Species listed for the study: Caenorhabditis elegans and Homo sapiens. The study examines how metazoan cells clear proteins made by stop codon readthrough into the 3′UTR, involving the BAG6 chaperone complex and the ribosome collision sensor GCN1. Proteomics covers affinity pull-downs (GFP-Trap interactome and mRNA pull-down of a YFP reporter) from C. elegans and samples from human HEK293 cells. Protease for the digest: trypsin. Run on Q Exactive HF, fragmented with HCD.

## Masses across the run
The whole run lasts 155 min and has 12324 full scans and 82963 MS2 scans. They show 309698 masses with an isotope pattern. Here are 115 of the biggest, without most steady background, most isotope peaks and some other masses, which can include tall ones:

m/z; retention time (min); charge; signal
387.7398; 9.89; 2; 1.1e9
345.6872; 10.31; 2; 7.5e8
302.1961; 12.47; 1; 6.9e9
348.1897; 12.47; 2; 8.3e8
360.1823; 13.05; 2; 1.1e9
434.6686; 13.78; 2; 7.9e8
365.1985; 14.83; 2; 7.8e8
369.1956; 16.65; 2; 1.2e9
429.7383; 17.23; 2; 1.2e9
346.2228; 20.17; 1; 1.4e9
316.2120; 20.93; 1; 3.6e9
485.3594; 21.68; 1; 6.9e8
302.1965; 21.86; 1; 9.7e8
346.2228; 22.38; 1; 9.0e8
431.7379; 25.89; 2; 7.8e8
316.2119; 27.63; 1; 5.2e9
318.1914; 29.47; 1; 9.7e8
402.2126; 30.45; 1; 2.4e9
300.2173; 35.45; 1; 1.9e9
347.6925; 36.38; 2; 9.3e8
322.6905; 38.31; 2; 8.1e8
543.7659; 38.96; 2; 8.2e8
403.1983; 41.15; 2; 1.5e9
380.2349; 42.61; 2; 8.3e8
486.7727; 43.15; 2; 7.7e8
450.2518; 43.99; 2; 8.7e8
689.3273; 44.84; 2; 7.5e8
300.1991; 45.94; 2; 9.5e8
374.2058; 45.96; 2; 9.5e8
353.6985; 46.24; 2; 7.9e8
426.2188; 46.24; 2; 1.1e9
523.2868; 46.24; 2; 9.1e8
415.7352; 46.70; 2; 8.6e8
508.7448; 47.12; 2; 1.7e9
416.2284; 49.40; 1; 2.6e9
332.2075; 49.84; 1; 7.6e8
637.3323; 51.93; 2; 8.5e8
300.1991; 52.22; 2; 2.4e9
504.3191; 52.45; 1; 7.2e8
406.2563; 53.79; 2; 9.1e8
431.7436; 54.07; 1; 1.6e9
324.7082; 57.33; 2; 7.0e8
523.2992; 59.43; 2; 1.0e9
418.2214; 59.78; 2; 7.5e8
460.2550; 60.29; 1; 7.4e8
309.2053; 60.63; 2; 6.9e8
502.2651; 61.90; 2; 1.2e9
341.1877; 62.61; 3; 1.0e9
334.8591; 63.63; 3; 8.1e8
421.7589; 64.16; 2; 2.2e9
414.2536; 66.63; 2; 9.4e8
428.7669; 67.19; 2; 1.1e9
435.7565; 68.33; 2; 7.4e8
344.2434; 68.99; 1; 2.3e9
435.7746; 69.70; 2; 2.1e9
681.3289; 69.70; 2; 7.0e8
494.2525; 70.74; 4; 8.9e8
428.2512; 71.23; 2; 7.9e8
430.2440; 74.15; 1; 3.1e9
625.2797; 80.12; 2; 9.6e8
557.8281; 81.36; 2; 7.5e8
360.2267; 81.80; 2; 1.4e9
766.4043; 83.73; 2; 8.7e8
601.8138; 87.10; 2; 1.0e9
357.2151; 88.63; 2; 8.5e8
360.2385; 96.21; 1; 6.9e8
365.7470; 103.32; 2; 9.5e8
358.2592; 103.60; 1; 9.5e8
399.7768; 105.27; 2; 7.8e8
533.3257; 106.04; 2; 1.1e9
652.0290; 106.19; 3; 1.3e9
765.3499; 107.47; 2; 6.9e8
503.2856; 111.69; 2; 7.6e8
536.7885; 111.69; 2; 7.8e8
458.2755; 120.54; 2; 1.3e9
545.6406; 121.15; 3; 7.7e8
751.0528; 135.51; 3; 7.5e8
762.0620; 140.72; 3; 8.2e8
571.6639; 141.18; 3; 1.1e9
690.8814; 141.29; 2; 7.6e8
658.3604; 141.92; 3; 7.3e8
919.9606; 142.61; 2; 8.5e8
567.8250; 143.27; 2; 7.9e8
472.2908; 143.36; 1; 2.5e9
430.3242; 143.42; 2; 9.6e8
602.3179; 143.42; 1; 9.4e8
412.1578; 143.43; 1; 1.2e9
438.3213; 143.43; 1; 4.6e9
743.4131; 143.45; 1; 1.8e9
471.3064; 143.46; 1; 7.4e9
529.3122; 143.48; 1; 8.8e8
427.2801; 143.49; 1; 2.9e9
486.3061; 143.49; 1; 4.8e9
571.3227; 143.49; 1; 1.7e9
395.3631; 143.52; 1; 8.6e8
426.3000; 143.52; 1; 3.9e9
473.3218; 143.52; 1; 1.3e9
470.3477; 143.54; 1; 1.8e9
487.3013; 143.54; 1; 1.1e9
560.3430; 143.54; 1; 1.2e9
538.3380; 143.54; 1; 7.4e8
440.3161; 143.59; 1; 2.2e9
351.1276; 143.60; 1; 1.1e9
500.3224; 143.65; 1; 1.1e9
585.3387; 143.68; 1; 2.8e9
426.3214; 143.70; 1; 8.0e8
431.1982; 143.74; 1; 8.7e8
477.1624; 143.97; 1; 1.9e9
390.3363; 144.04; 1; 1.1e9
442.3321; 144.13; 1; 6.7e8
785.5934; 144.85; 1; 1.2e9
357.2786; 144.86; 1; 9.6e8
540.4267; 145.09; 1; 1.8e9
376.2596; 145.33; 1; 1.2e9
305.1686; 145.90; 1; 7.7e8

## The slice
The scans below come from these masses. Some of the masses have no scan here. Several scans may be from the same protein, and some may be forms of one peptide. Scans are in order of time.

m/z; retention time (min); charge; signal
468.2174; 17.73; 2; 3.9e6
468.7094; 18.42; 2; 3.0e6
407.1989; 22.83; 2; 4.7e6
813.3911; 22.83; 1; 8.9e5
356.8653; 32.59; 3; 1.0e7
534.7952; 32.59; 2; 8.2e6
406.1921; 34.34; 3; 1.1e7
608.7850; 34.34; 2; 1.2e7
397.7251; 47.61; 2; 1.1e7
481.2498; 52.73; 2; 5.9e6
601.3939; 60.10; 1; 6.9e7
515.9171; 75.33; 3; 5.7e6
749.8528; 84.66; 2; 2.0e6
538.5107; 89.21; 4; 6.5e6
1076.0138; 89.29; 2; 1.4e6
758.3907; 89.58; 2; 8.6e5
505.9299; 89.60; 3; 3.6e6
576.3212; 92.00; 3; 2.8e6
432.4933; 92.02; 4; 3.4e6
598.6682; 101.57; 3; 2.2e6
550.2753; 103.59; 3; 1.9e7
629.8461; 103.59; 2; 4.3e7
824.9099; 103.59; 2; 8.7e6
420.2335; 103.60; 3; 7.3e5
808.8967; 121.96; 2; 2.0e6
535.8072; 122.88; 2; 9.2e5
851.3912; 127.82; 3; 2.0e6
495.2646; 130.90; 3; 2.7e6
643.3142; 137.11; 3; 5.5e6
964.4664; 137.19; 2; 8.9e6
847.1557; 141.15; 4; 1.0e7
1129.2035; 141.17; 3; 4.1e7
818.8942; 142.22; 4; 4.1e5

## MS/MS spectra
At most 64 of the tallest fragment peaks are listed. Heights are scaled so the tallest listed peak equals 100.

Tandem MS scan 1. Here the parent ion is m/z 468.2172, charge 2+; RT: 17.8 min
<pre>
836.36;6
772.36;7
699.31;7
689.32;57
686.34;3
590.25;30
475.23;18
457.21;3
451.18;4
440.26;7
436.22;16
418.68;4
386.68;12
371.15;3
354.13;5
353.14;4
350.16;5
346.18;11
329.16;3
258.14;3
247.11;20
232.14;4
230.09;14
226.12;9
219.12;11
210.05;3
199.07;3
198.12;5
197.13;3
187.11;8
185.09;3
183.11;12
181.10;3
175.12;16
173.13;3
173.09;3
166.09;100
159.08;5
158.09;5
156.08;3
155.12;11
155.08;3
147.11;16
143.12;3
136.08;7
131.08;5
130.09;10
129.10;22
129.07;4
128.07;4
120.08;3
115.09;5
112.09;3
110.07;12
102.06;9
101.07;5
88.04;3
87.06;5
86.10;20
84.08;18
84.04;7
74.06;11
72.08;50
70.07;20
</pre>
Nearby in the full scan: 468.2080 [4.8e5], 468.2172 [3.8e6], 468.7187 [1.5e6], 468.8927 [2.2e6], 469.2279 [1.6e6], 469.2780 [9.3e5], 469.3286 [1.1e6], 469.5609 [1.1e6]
Assigned peaks: 72.08 immonium V, 84.04 immonium E-H2O, 87.06 immonium N, 88.04 immonium D, 102.06 immonium E, 112.09 immonium R-NH3, 158.09 y1-NH3, 175.12 y1, 183.11 b2-CH4SO, 219.12 a2, 232.14 y2, 247.11 b2, 329.16 y3-NH3, 346.18 b3, 386.68 y7-CH4SO^2, 418.68 y7^2, 436.22 prec-CH4SO^2, 457.21 y4-H2O, 475.23 y4, 590.25 b5, 689.32 y6, 772.36 y7-CH4SO, 836.36 y7
Top hit: VM[+15.9949]VDENGR
Assignment confidence: secure

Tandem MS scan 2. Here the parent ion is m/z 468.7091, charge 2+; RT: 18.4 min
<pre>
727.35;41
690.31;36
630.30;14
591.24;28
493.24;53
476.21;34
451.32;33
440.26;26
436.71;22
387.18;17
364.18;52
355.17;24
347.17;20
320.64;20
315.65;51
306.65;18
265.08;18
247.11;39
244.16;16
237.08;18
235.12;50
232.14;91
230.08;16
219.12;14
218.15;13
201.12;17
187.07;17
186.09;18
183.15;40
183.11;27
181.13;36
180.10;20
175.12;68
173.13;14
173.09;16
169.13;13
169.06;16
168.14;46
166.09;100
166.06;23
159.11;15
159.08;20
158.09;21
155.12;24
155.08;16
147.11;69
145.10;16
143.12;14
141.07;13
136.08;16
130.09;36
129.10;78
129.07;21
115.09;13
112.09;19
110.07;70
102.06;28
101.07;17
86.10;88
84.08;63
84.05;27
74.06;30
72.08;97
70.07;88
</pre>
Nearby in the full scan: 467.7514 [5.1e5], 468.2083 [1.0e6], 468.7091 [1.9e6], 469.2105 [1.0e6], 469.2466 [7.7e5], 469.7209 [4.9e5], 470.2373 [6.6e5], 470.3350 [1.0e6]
Relative to scan 1, this peptide measures about 0.98 Da heavier. Shared peaks include scan 1's b2, y1 and y2. Shifted by that mass: scan 1's y4 to 476.21, y6 to 690.31.
Assigned peaks: 72.08 immonium V, 84.05 immonium E-H2O, 102.06 immonium E, 112.09 immonium R-NH3, 158.09 y1-NH3, 175.12 y1, 183.11 b2-CH4SO, 219.12 a2, 232.14 y2, 247.11 b2, 347.17 y3, 436.71 prec-CH4SO^2, 476.21 y4, 591.24 y5, 690.31 y6
Top hit: VM[+15.9949]VDEN[+0.9840]GR
Assignment confidence: secure

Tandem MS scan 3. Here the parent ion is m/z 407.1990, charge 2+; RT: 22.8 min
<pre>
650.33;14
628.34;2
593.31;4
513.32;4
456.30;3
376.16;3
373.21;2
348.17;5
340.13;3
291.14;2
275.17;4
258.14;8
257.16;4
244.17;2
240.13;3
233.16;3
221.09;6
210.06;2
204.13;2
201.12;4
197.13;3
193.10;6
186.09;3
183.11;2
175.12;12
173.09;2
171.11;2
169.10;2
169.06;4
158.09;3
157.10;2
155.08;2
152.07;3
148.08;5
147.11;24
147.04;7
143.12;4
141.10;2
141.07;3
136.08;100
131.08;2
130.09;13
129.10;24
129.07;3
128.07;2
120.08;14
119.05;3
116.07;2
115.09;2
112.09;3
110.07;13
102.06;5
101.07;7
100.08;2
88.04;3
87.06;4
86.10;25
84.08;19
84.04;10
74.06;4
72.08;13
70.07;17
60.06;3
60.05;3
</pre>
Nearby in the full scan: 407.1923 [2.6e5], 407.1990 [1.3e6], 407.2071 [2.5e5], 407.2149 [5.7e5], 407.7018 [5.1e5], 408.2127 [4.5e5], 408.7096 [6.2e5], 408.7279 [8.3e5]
Assigned peaks: 84.04 immonium Q-NH3, 84.08 immonium K-NH3, 101.07 immonium Q, 120.08 immonium F, 129.10 y1-H2O, 130.09 y1-NH3, 136.08 immonium Y, 147.11 y1, 193.10 a2, 221.09 b2, 240.13 y4^2, 257.16 y2-H2O, 258.14 y2-NH3, 275.17 y2, 593.31 y6, 650.33 y7
Top hit: YGGGGFQK
Assignment confidence: secure

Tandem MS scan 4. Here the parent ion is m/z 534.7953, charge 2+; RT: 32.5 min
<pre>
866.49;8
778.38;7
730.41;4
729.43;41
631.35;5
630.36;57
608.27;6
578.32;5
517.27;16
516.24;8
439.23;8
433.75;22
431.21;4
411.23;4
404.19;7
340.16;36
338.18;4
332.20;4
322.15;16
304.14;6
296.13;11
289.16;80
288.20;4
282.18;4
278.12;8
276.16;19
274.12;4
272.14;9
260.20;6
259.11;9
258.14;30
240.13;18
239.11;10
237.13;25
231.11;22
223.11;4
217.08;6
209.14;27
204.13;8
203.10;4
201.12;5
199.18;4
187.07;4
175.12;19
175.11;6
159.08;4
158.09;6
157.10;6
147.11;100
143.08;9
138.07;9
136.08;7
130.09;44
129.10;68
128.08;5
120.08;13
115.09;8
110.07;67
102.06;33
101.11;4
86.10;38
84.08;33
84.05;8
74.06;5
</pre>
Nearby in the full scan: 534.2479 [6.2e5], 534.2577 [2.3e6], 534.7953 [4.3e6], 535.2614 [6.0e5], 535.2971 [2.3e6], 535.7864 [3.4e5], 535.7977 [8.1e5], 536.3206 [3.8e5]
Assigned peaks: 74.06 a1, 86.10 immonium L/I, 110.07 immonium H, 158.09 y1-NH3, 175.11 a2, 175.12 y1, 203.10 b2, 209.14 internal-HV-CO, 237.13 internal-HV, 239.11 internal-TH, 272.14 y2-NH3, 289.16 y2, 322.15 b3-H2O, 340.16 b3, 404.19 y3, 411.23 a4, 433.75 y7^2, 439.23 b4, 517.27 y4, 630.36 y5, 729.43 y6, 866.49 y7
Top hit: TTHVLIDNR
Assignment confidence: secure

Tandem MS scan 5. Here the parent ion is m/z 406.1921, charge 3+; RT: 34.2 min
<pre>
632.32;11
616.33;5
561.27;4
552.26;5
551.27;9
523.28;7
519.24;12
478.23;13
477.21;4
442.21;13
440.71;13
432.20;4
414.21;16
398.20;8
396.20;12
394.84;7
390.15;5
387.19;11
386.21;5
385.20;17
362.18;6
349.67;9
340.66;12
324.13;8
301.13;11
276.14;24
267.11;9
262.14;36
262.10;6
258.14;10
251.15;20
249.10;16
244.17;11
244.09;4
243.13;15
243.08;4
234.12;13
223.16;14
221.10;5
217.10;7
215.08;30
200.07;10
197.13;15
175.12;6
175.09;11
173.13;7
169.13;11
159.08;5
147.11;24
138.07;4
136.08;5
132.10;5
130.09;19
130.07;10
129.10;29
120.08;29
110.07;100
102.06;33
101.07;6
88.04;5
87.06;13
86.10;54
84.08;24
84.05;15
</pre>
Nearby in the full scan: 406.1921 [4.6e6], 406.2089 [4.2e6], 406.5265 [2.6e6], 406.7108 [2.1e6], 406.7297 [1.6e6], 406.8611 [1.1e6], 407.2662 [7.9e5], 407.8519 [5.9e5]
Assigned peaks: 84.05 immonium E-H2O, 84.08 immonium K-NH3, 86.10 immonium L/I, 87.06 a1, 88.04 immonium D, 101.07 immonium Q, 102.06 immonium E, 110.07 immonium H, 120.08 immonium F, 129.10 y1-H2O, 130.09 y1-NH3, 147.11 y1, 223.16 internal-HL-CO, 234.12 a2, 244.09 internal-DQ, 249.10 internal-EH-H2O, 251.15 internal-HL, 258.14 y2-H2O, 267.11 internal-EH, 301.13 b3-H2O, 324.13 internal-GEH, 340.66 b6-H2O^2, 349.67 b6^2, 385.20 y6^2, 386.21 y3-H2O, 387.19 y3-NH3, 440.71 y7-H2O^2, 478.23 y8^2, 519.24 y4, 632.32 y5
Top hit: NFGEHLDQEK
Assignment confidence: secure

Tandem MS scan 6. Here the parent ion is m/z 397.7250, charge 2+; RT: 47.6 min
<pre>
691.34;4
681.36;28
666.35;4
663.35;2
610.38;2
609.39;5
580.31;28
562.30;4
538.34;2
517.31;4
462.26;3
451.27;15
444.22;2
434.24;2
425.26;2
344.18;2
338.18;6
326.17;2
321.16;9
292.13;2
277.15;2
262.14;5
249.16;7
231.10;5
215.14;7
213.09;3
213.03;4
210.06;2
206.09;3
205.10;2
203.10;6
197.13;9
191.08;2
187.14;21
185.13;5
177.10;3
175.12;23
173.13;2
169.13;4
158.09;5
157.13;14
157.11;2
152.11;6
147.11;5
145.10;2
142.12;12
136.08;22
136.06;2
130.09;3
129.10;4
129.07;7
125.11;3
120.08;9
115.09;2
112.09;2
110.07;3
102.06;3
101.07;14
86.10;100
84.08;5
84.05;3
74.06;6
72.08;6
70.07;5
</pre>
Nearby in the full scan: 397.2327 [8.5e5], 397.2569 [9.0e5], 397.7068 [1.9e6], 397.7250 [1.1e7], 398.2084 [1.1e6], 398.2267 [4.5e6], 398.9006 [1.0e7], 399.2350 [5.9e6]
Assigned peaks: 70.07 immonium P, 72.08 immonium V, 84.05 immonium E-H2O, 86.10 immonium L/I, 102.06 immonium E, 110.07 immonium H, 173.13 a2, 197.13 y2-H2O, 215.14 y2, 326.17 y3-H2O, 338.18 b3, 344.18 y3, 451.27 b4, 562.30 b5-H2O, 580.31 b5, 663.35 y6-H2O, 681.36 y6
Top hit: ISHLEVP
Assignment confidence: uncertain

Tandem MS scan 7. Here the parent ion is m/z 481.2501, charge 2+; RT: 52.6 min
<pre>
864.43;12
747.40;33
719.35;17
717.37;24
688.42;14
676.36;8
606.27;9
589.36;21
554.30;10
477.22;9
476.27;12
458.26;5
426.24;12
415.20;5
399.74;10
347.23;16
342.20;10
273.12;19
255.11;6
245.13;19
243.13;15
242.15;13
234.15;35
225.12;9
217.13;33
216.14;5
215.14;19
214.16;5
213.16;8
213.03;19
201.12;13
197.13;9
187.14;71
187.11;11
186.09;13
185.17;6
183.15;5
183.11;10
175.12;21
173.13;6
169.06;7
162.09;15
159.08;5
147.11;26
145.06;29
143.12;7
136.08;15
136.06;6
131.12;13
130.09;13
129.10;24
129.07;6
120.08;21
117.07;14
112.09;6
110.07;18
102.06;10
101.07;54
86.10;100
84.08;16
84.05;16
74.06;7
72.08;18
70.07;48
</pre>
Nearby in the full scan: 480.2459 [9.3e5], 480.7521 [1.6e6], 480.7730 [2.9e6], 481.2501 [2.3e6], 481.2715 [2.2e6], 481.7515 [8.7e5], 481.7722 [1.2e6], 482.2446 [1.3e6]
Assigned peaks: 70.07 immonium P, 84.05 immonium Q-NH3, 101.07 immonium Q, 112.09 immonium R-NH3, 120.08 immonium F, 136.08 immonium Y, 175.12 y1, 217.13 a2, 245.13 b2, 426.24 y4, 554.30 y5, 717.37 y6, 864.43 y7
Top hit: PFYQGPPR
Assignment confidence: probable

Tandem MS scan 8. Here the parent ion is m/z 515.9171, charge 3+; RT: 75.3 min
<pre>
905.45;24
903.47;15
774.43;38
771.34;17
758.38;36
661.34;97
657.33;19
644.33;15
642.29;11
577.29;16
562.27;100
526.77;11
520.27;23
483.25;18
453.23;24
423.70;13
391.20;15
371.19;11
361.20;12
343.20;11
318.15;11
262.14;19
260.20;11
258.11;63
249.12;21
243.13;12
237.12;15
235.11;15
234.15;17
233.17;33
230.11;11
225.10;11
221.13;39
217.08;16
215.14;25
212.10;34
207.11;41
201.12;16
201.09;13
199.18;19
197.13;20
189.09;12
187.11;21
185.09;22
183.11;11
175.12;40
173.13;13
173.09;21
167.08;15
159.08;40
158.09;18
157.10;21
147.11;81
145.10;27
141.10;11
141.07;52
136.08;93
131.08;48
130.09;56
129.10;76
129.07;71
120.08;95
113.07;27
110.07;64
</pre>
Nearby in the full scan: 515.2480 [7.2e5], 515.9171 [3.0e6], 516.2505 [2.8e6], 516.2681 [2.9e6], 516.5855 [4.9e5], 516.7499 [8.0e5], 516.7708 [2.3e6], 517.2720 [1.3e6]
Assigned peaks: 110.07 immonium H, 120.08 immonium F, 129.10 y1-H2O, 130.09 y1-NH3, 131.08 a2, 136.08 immonium Y, 141.07 b2-H2O, 147.11 y1, 159.08 b2, 212.10 b3-H2O, 230.11 b3, 234.15 y2, 453.23 y8^2, 520.27 y5, 526.77 y9^2, 577.29 y10^2, 657.33 y6, 758.38 y7, 905.45 y8
Top hit: GTAYTFFTHTNASK
Assignment confidence: secure

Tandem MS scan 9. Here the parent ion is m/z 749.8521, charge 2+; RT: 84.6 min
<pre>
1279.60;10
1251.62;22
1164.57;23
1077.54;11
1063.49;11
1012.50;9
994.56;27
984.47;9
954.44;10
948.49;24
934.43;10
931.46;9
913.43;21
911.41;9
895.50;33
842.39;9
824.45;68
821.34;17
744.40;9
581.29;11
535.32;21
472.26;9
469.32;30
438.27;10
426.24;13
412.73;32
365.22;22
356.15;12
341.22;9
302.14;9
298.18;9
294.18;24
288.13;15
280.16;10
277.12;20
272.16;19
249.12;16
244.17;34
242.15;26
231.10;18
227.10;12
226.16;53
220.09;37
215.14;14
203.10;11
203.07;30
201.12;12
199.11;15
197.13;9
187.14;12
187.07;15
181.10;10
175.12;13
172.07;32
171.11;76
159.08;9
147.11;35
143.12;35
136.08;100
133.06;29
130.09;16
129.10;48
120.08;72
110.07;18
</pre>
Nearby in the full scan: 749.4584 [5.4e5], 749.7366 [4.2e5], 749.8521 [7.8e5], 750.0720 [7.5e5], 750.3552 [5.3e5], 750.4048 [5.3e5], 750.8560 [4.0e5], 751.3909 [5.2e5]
Assigned peaks: none made
Top hit: no peptide assigned

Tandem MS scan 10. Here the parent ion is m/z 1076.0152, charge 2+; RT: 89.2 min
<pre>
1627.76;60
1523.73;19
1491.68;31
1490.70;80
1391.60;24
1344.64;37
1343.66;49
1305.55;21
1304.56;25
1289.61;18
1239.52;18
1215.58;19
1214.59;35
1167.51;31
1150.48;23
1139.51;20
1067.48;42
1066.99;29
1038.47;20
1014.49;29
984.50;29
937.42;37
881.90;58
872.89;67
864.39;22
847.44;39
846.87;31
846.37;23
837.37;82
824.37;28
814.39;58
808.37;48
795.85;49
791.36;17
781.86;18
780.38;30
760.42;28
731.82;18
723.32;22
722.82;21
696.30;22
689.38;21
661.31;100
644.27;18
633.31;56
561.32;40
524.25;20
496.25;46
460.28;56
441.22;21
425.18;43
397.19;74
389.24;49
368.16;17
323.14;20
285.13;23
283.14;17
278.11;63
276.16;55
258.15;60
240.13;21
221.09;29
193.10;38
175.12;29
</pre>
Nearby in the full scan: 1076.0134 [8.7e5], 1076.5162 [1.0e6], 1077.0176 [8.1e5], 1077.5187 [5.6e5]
Assigned peaks: 193.10 a2, 221.09 b2, 258.15 y2-H2O, 276.16 y2, 278.11 b3, 285.13 internal-HF, 368.16 internal-YGF, 389.24 y3, 397.19 a4, 425.18 b4, 441.22 internal-GFVH, 460.28 y4, 496.25 a5, 524.25 b5, 561.32 y5, 633.31 a6, 661.31 b6, 689.38 y6, 696.30 b12^2, 722.82 b13-H2O^2, 723.32 b13-H2O^2 M+1, 731.82 b13^2, 760.42 y7, 780.38 a7, 795.85 b14^2, 808.37 b7, 814.39 y14^2, 837.37 b15-H2O^2, 846.37 b15^2, 846.87 b15^2 M+1, 847.44 y8, 872.89 b16-H2O^2, 881.90 b16^2, 937.42 b8, 984.50 y9, 1038.47 b9, 1066.99 prec-H2O^2, 1067.48 prec-NH3^2, 1139.51 a10, 1167.51 b10, 1214.59 y11, 1304.56 b11, 1343.66 y12, 1391.60 b12, 1490.70 y13, 1627.76 y14
Top hit: GYGFVHFETEHSAQTAIEK
Assignment confidence: secure

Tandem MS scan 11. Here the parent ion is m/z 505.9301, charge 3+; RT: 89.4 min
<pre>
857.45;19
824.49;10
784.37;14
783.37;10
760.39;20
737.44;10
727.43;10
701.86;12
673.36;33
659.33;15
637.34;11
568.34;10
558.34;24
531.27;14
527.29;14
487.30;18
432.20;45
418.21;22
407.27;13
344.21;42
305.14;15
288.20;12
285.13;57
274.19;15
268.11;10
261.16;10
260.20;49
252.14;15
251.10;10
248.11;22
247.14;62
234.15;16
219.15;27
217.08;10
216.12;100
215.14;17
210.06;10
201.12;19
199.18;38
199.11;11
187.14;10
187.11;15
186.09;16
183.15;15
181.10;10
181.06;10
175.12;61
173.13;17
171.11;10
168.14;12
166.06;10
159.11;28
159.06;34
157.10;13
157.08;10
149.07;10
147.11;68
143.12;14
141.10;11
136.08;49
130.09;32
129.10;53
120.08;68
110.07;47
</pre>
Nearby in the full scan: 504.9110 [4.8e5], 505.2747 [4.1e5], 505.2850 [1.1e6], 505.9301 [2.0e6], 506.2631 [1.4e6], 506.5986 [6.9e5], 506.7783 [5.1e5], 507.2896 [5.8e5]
Assigned peaks: 110.07 immonium H, 120.08 immonium F, 175.12 y1, 274.19 y2, 285.13 b2, 432.20 b3, 487.30 y4, 531.27 b4, 558.34 y5, 659.33 b5, 673.36 y6, 760.39 y7, 857.45 y8
Top hit: FHFVQPSDANVVR
Assignment confidence: secure

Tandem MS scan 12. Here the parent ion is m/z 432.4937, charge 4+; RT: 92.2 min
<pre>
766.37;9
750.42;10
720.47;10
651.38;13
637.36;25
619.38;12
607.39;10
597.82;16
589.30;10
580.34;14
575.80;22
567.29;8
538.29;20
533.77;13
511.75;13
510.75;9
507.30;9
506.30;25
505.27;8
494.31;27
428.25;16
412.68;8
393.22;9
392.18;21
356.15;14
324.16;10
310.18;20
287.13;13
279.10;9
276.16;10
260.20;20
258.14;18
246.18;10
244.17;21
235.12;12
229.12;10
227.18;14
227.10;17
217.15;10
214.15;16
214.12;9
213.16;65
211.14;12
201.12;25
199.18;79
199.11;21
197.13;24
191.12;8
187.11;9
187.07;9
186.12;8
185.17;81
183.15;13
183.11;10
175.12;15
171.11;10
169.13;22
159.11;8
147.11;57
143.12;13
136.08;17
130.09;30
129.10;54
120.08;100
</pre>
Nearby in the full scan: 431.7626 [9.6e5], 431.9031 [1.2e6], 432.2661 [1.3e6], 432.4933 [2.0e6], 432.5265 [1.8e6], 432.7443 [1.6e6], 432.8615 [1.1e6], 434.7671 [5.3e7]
Assigned peaks: 129.10 y1-H2O, 130.09 y1-NH3, 147.11 y1, 183.15 a2, 211.14 b2, 260.20 y2, 494.31 y4, 580.34 y10^2, 607.39 y5, 720.47 y6
Top hit: IPEEVTNSHILPHLK
Assignment confidence: secure

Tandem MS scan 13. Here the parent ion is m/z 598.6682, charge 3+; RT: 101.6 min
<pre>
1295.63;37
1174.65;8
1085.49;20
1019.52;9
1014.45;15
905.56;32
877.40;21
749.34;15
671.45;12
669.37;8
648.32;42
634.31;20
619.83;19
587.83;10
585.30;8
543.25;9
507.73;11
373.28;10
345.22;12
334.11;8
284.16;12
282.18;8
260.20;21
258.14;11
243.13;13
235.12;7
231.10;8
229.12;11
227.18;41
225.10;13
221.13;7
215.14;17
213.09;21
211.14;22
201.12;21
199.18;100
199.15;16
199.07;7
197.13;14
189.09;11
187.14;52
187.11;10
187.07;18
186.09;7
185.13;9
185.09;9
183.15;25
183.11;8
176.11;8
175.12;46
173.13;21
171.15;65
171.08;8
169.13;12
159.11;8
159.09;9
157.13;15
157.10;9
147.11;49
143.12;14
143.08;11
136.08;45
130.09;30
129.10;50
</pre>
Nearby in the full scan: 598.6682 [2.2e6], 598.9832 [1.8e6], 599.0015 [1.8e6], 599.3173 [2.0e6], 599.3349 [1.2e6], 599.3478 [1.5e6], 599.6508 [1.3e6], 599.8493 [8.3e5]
Assigned peaks: 129.10 y1-H2O, 130.09 y1-NH3, 147.11 y1, 187.14 y3^2, 199.18 a2, 227.18 b2, 258.14 internal-TVG, 260.20 y2, 334.11 internal-GEM[+15.9949], 373.28 y3, 587.83 y11-CH4SO^2, 619.83 y11^2, 669.37 y12^2, 671.45 y6, 905.56 y8, 1174.65 y11-CH4SO
Top hit: LLETVGEM[+15.9949]PHGQILLK
Assignment confidence: secure

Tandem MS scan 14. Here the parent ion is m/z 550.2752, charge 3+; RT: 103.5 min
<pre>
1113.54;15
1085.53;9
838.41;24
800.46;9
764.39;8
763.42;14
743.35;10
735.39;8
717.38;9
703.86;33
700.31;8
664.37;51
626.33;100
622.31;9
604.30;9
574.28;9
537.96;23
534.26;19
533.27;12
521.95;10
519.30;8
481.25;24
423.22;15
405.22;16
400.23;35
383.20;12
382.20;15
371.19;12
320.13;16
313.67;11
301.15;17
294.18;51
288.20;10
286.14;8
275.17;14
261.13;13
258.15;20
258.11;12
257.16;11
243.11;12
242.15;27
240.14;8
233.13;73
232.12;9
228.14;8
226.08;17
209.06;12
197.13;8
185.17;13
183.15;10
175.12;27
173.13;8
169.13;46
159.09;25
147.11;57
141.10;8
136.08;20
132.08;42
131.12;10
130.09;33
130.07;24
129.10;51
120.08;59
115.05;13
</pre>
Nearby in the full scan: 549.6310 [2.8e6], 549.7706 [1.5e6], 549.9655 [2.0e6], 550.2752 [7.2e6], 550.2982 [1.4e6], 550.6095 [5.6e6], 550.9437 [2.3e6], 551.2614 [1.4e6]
Assigned peaks: 120.08 immonium F, 129.10 y1-H2O, 130.09 y1-NH3, 147.11 y1, 159.09 immonium W, 226.08 b2-NH3, 243.11 b2, 294.18 y2, 371.19 internal-LQE, 405.22 y3-H2O, 423.22 y3, 533.27 y4-H2O, 534.26 y4-NH3, 664.37 y5, 700.31 b6, 703.86 y11^2, 743.35 b12-NH3^2
Top hit: NQGERDWVLQEFK
Assignment confidence: secure

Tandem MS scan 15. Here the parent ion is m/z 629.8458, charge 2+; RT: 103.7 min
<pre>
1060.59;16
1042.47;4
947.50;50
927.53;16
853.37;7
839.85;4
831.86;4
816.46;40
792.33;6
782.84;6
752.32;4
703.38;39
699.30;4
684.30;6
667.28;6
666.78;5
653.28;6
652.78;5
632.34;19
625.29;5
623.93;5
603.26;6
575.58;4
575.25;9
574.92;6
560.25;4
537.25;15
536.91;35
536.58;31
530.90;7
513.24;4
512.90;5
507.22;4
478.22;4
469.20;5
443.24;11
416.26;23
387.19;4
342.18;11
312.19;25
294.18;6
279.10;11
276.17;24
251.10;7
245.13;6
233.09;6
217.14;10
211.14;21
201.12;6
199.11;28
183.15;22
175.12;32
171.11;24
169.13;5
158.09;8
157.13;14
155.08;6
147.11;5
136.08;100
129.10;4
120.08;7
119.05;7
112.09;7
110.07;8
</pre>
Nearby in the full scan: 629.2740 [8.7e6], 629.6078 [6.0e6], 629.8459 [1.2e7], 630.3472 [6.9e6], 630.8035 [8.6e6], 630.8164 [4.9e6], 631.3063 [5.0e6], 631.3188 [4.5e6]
Assigned peaks: 112.09 immonium R-NH3, 158.09 y1-NH3, 171.11 a2, 175.12 y1, 199.11 b2, 294.18 b3-H2O, 312.19 b3, 342.18 internal-PIM, 416.26 y4, 443.24 b4, 632.34 y6, 703.38 y7, 816.46 y8, 947.50 y9, 1060.59 y10
Top hit: TPIMLATDVAAR
Assignment confidence: secure

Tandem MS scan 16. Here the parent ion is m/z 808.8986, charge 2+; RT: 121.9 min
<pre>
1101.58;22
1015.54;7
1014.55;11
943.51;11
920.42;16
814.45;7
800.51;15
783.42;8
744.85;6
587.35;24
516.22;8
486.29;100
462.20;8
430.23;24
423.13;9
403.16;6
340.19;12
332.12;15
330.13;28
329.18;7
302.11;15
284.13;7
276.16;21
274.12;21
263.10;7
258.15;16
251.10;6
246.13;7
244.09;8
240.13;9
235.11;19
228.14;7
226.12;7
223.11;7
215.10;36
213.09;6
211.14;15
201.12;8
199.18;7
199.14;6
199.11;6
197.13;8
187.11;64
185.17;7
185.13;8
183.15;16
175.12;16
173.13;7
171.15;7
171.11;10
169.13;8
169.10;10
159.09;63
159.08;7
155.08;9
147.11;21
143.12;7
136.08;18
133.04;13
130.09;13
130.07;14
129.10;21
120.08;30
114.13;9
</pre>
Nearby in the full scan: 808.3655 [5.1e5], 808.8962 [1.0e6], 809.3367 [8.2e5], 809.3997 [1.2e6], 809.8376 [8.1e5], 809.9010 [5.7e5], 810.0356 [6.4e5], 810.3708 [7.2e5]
Assigned peaks: 129.10 y1-H2O, 130.09 y1-NH3, 147.11 y1, 159.08 internal-SA, 159.09 immonium W, 171.11 internal-TP-CO, 183.15 internal-PI-CO, 187.11 a2, 199.11 internal-TP, 211.14 internal-PI, 215.10 b2, 228.14 internal-NL, 244.09 internal-EN, 258.15 y2-H2O, 274.12 internal-WS, 276.16 y2, 302.11 internal-DW, 329.18 internal-NLT, 330.13 b3, 340.19 internal-PIE, 486.29 y4, 587.35 y5, 943.51 y8, 1014.55 y9, 1101.58 y10
Top hit: DVDWSAENLTPIEK
Assignment confidence: secure

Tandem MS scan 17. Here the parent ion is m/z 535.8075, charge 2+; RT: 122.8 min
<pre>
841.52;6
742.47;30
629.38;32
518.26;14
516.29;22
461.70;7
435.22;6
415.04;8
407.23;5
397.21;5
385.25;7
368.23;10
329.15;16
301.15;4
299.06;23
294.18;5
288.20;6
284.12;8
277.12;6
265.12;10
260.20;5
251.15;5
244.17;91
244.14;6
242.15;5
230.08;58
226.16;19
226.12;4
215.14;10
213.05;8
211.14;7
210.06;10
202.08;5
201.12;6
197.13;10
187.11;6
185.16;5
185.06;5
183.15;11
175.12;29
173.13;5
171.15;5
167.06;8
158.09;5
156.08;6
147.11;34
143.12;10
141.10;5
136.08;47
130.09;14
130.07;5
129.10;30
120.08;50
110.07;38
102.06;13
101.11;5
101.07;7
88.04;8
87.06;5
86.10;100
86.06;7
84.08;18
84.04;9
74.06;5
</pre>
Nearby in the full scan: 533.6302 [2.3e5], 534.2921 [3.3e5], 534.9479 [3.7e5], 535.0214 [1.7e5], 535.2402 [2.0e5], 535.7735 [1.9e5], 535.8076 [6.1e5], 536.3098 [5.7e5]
Assigned peaks: 86.10 immonium L/I, 87.06 immonium N, 88.04 a1, 158.09 y1-NH3, 175.12 y1, 202.08 a2, 213.05 b2-NH3, 230.08 b2, 288.20 y2, 301.15 a3, 329.15 b3, 368.23 y3-NH3, 385.25 y3, 516.29 y4, 629.38 y5, 742.47 y6
Top hit: DNVLIMPIR
Assignment confidence: secure

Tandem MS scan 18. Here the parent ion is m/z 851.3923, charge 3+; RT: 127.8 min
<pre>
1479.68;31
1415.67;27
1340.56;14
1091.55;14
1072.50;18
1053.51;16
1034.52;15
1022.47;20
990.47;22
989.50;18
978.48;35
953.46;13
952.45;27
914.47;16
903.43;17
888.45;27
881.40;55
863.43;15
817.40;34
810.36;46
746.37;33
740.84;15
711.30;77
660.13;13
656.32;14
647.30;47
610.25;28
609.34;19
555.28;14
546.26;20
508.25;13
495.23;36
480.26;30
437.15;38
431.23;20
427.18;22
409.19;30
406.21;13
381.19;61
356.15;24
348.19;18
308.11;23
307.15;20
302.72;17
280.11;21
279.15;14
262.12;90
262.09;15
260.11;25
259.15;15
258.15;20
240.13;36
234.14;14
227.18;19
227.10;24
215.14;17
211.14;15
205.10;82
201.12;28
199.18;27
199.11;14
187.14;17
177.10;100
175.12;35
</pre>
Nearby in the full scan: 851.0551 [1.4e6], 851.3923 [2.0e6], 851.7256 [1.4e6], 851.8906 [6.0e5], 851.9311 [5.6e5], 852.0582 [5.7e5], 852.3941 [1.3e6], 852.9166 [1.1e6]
Assigned peaks: 177.10 a2, 199.11 internal-PE-CO, 201.12 internal-VT, 205.10 b2, 227.10 internal-PE, 234.14 y2, 240.13 internal-EK-H2O, 258.15 internal-EK, 260.11 internal-VC[+57.0215], 262.09 internal-M[+15.9949]N, 262.12 b3, 280.11 internal-C[+57.0215]F-CO, 308.11 internal-C[+57.0215]F, 348.19 y3, 356.15 y6^2, 381.19 a4, 409.19 b4, 427.18 internal-PEEA, 431.23 y4-CH4SO, 437.15 internal-C[+57.0215]FE, 480.26 a5, 495.23 y4, 508.25 b5, 610.25 y5, 647.30 y6-CH4SO, 711.30 y6, 740.84 b13-H2O^2, 746.37 y7-CH4SO, 810.36 y7, 817.40 y8-CH4SO, 881.40 y8, 888.45 y9-CH4SO, 952.45 y9, 989.50 y10-CH4SO, 1022.47 y18^2, 1053.51 y10, 1072.50 b9, 1415.67 y14-CH4SO, 1479.68 y14
Top hit: GFGFVC[+57.0215]FEKPEEATAAVTDM[+15.9949]NSK as its M+1 isotope
Assignment confidence: secure

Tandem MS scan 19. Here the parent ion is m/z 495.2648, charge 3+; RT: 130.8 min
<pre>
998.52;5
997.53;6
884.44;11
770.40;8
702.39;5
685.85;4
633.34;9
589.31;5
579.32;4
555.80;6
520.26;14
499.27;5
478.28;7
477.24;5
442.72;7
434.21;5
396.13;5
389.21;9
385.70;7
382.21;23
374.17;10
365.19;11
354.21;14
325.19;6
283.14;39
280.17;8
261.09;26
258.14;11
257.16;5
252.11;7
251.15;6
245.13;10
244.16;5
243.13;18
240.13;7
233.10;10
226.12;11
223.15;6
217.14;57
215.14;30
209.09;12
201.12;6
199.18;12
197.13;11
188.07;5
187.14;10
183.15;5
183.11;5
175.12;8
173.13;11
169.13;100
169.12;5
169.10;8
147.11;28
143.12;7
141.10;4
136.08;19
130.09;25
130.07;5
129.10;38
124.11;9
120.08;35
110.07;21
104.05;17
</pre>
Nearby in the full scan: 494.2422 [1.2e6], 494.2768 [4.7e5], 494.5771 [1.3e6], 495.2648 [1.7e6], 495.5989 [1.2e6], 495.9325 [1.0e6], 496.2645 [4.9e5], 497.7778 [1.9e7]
Assigned peaks: 104.05 immonium M, 110.07 immonium H, 129.10 y1-H2O, 130.09 y1-NH3, 147.11 y1, 217.14 a2, 245.13 b2, 257.16 y2-H2O, 258.14 y2-NH3, 365.19 internal-LNH, 374.17 b3, 385.70 y6^2, 389.21 y3, 434.21 y7-NH3^2, 442.72 y7^2, 478.28 internal-LLNH, 499.27 y8^2, 520.26 y4, 555.80 y9^2, 633.34 y5, 685.85 y11^2, 770.40 y6, 884.44 y7, 997.53 y8
Top hit: LMELLNHIMNQK
Assignment confidence: secure

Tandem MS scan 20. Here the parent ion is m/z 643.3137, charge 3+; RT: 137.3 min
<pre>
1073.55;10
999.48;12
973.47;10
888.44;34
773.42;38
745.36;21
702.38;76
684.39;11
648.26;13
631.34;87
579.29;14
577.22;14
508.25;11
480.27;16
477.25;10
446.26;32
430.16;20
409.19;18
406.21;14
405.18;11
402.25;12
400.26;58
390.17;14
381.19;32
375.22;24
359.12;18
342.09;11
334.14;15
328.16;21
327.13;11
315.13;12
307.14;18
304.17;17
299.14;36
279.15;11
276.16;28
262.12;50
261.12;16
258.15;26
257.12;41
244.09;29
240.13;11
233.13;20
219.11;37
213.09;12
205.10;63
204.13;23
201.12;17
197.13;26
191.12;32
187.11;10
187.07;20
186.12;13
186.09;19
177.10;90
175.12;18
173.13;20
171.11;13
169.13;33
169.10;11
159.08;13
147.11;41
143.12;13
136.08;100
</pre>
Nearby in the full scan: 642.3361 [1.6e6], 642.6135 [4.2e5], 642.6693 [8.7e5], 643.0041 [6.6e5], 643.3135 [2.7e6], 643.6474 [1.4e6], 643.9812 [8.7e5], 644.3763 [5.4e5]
Assigned peaks: 143.12 internal-VA-CO, 147.11 y1, 159.08 internal-AD-CO, 171.11 internal-VA, 177.10 a2, 186.09 internal-GQ, 187.07 internal-AD, 191.12 internal-AF-CO, 205.10 b2, 219.11 internal-AF, 244.09 internal-DQ, 257.12 internal-AGQ, 258.15 y2-H2O, 262.12 b3, 276.16 y2, 279.15 y5-NH3^2, 304.17 internal-GFV, 315.13 internal-ADQ, 328.16 internal-AAGQ, 334.14 internal-FAD, 359.12 internal-DQD, 375.22 y3, 381.19 a4, 405.18 internal-AFAD, 409.19 b4, 430.16 internal-ADQD, 446.26 y4, 508.25 b5, 579.29 b6, 631.34 y6, 702.38 y7, 773.42 y8, 888.44 y9, 999.48 y10-NH3
Top hit: GFGFVAFADQDAAGQAVEK
Assignment confidence: secure

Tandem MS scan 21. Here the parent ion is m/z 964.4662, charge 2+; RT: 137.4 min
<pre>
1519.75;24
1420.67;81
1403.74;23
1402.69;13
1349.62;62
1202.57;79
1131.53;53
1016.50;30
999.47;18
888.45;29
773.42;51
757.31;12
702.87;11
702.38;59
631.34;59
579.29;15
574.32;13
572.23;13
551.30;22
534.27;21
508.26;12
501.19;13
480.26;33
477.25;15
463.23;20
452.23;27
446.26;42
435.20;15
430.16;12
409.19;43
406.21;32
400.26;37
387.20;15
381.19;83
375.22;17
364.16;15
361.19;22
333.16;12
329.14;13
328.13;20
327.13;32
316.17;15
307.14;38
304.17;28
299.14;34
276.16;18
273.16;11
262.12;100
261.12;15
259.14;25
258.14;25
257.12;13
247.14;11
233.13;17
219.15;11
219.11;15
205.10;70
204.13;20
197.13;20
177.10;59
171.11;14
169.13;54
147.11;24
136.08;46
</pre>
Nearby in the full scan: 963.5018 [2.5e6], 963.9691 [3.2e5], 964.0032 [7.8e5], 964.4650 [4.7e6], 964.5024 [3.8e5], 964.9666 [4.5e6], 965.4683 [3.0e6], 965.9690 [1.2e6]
Same neutral mass as scan 20, at another charge and at about the same time. Recurring here: scan 20's y1, y2, y3, y4, y6, y7, y8 and y9.
Assigned peaks: 147.11 y1, 171.11 internal-VA, 177.10 a2, 205.10 b2, 219.11 internal-AF, 219.15 internal-FV-CO, 247.14 internal-FV, 257.12 internal-AGQ, 258.14 y2-H2O, 262.12 b3, 276.16 y2, 304.17 internal-GFV, 375.22 y3, 381.19 a4, 409.19 b4, 430.16 internal-ADQD, 446.26 y4, 508.26 b5, 551.30 a6, 574.32 y5, 579.29 b6, 631.34 y6, 702.38 y7, 773.42 y8, 888.45 y9, 999.47 y10-NH3, 1016.50 y10, 1131.53 y11, 1202.57 y12, 1349.62 y13, 1420.67 y14, 1519.75 y15
Top hit: GFGFVAFADQDAAGQAVEK
Assignment confidence: secure

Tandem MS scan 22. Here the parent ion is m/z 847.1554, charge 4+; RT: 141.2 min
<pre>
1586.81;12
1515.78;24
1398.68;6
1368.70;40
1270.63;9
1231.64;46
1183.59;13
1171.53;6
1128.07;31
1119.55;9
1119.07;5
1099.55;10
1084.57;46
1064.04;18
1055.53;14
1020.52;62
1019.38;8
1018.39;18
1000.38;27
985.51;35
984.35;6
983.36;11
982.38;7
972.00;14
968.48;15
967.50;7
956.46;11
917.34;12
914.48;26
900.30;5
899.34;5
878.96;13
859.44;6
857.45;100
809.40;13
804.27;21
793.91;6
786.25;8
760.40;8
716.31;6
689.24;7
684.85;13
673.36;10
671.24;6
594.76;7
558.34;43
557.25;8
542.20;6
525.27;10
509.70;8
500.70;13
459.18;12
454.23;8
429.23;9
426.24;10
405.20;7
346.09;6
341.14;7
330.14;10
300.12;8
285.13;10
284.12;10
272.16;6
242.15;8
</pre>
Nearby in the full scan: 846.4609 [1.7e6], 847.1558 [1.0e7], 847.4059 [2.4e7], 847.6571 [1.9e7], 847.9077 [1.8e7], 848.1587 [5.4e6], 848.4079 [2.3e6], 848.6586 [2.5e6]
Relative to scan 11, the neutral mass is about 1869.82 Da heavier. Recurring here: scan 11's y5, y6, y7 and y8.
Assigned peaks: 242.15 internal-IGA, 272.16 internal-TIG, 284.12 internal-PDA, 285.13 internal-FH, 300.12 internal-SPD, 330.14 b3, 341.14 internal-PDAG, 346.09 internal-DDD, 429.23 y8^2, 454.23 internal-PDAGL, 459.18 b4, 525.27 internal-PDAGLA, 558.34 y5, 673.36 y6, 684.85 y12^2, 689.24 b6, 760.40 y7, 786.25 b7-H2O, 793.91 y14^2, 804.27 b7, 857.45 y8, 878.96 y16^2, 899.34 b8-H2O, 914.48 y17^2, 917.34 b8, 967.50 y9-H2O, 968.48 y9-NH3, 972.00 y18^2, 985.51 y9, 1000.38 b9-H2O, 1018.39 b9, 1020.52 y19^2, 1055.53 y20-NH3^2, 1064.04 y20^2, 1084.57 y10, 1099.55 y21^2, 1119.07 y22-H2O^2, 1119.55 y22-NH3^2, 1128.07 y22^2, 1231.64 y11, 1368.70 y12, 1515.78 y13, 1586.81 y14
Top hit: NSQEDDDLTIGASPDAGLAFHFVQPSDANVVR
Assignment confidence: secure

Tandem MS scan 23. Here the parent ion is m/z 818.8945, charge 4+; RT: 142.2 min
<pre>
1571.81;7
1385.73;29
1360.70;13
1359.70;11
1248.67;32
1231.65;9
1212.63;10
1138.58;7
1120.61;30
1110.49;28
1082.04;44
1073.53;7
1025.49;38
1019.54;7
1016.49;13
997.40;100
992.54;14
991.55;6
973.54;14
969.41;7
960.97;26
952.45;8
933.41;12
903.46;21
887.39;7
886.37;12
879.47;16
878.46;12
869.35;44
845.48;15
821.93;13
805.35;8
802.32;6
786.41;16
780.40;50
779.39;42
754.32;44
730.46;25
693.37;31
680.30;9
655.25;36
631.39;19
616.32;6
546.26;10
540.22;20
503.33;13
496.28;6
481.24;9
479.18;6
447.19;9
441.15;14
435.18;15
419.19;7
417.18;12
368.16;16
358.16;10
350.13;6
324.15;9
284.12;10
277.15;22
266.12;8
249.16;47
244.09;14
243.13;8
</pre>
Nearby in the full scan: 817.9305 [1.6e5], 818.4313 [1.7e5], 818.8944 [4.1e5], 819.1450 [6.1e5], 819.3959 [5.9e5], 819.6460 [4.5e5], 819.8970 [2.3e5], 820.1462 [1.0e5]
Assigned peaks: 243.13 internal-LE, 244.09 internal-DQ, 266.12 internal-HQ, 324.15 internal-WH, 350.13 internal-DYA, 358.16 internal-LED, 435.18 b7^2, 441.15 b3, 479.18 internal-EDYA, 503.33 y4, 540.22 b4, 616.32 y10-NH3^2, 631.39 y5, 655.25 b5, 693.37 y11^2, 730.46 y6, 754.32 b6, 786.41 y12^2, 805.35 b7-CH4SO, 821.93 y13^2, 845.48 y7, 869.35 b7, 903.46 y14^2, 933.41 b8-CH4SO, 952.45 y15-NH3^2, 960.97 y15^2, 969.41 a8, 973.54 y8, 997.40 b8, 1016.49 y16-H2O^2, 1025.49 y16^2, 1073.53 y17-NH3^2, 1082.04 y17^2, 1110.49 b9, 1120.61 y9, 1138.58 y18^2, 1231.65 y10-NH3, 1248.67 y10, 1385.73 y11, 1571.81 y12
Top hit: [+42.0106]-M[+15.9949]NHVDVDQILEDYAWHQFQDVQSLRK
Assignment confidence: secure

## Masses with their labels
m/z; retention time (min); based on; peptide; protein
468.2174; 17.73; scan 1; VM[+15.9949]VDENGR; pab-2
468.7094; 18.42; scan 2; VM[+15.9949]VDEN[+0.9840]GR; pab-2
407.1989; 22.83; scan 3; YGGGGFQK; ddx-17
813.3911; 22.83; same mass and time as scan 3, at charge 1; YGGGGFQK; ddx-17
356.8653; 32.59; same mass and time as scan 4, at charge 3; TTHVLIDNR; Mitochondrial import inner membrane translocase subunit Tim21 (Q9TXR7)
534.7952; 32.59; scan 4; TTHVLIDNR; Mitochondrial import inner membrane translocase subunit Tim21 (Q9TXR7)
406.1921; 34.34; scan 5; NFGEHLDQEK; pab-2
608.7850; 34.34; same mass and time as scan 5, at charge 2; NFGEHLDQEK; pab-2
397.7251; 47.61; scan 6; ISHLEVP (only a guess); iglr-2, if the peptide is right
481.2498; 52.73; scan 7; PFYQGPPR; pab-2
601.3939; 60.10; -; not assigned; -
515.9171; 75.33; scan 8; GTAYTFFTHTNASK; ddx-17
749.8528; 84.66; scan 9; not assigned; -
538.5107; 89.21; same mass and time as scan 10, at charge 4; GYGFVHFETEHSAQTAIEK; pab-2
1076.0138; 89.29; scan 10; GYGFVHFETEHSAQTAIEK; pab-2
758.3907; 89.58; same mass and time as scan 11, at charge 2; FHFVQPSDANVVR; trap-1
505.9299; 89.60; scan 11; FHFVQPSDANVVR; trap-1
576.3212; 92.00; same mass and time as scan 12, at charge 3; IPEEVTNSHILPHLK; aspm-1
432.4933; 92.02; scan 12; IPEEVTNSHILPHLK; aspm-1
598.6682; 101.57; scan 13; LLETVGEM[+15.9949]PHGQILLK; aspm-1
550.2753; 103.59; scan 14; NQGERDWVLQEFK; ddx-17
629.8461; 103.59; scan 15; TPIMLATDVAAR; ddx-17
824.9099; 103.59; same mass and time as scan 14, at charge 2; NQGERDWVLQEFK; ddx-17
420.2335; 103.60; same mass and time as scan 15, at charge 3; TPIMLATDVAAR; ddx-17
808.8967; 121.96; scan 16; DVDWSAENLTPIEK; ddx-17
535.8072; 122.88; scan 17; DNVLIMPIR; lin-24
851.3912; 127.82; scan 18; GFGFVC[+57.0215]FEKPEEATAAVTDM[+15.9949]NSK as its M+1 isotope; pab-2
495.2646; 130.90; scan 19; LMELLNHIMNQK; ddx-17
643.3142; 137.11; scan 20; GFGFVAFADQDAAGQAVEK; pab-2
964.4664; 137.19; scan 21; GFGFVAFADQDAAGQAVEK; pab-2
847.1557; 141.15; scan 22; NSQEDDDLTIGASPDAGLAFHFVQPSDANVVR; trap-1
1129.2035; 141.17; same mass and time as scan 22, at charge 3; NSQEDDDLTIGASPDAGLAFHFVQPSDANVVR; trap-1
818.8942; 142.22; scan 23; [+42.0106]-M[+15.9949]NHVDVDQILEDYAWHQFQDVQSLRK; lin-24

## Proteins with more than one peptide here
- Scans 1, 2, 5, 7, 10, 18, 20 and 21: 6 peptides of Polyadenylate-binding protein (pab-2, Q19579). These scans cover residues 186-204, 244-253, 279-297, 374-381, 384-406 and 564-571 of its 692 residues.
- Scans 3, 8, 14, 15, 16 and 19: 6 peptides of RNA helicase (ddx-17, Q9XUW5). These scans cover residues 79-92, 364-375, 411-423, 427-438, 474-487 and 523-530 of its 561 residues.
- Scans 11 and 22: 2 peptides of Translocon-associated protein subunit alpha (trap-1, Q95XT5). These scans cover residues 34-65 of its 257 residues.
- Scans 12 and 13: 2 peptides of Calponin-homology (CH) domain-containing protein (aspm-1, O17666). These scans cover residues 365-380 and 1096-1110 of its 1186 residues.
- Scans 17 and 23: 2 peptides of CABIT domain-containing protein (lin-24, Q17410). These scans cover residues 1-26 and 197-205 of its 271 residues.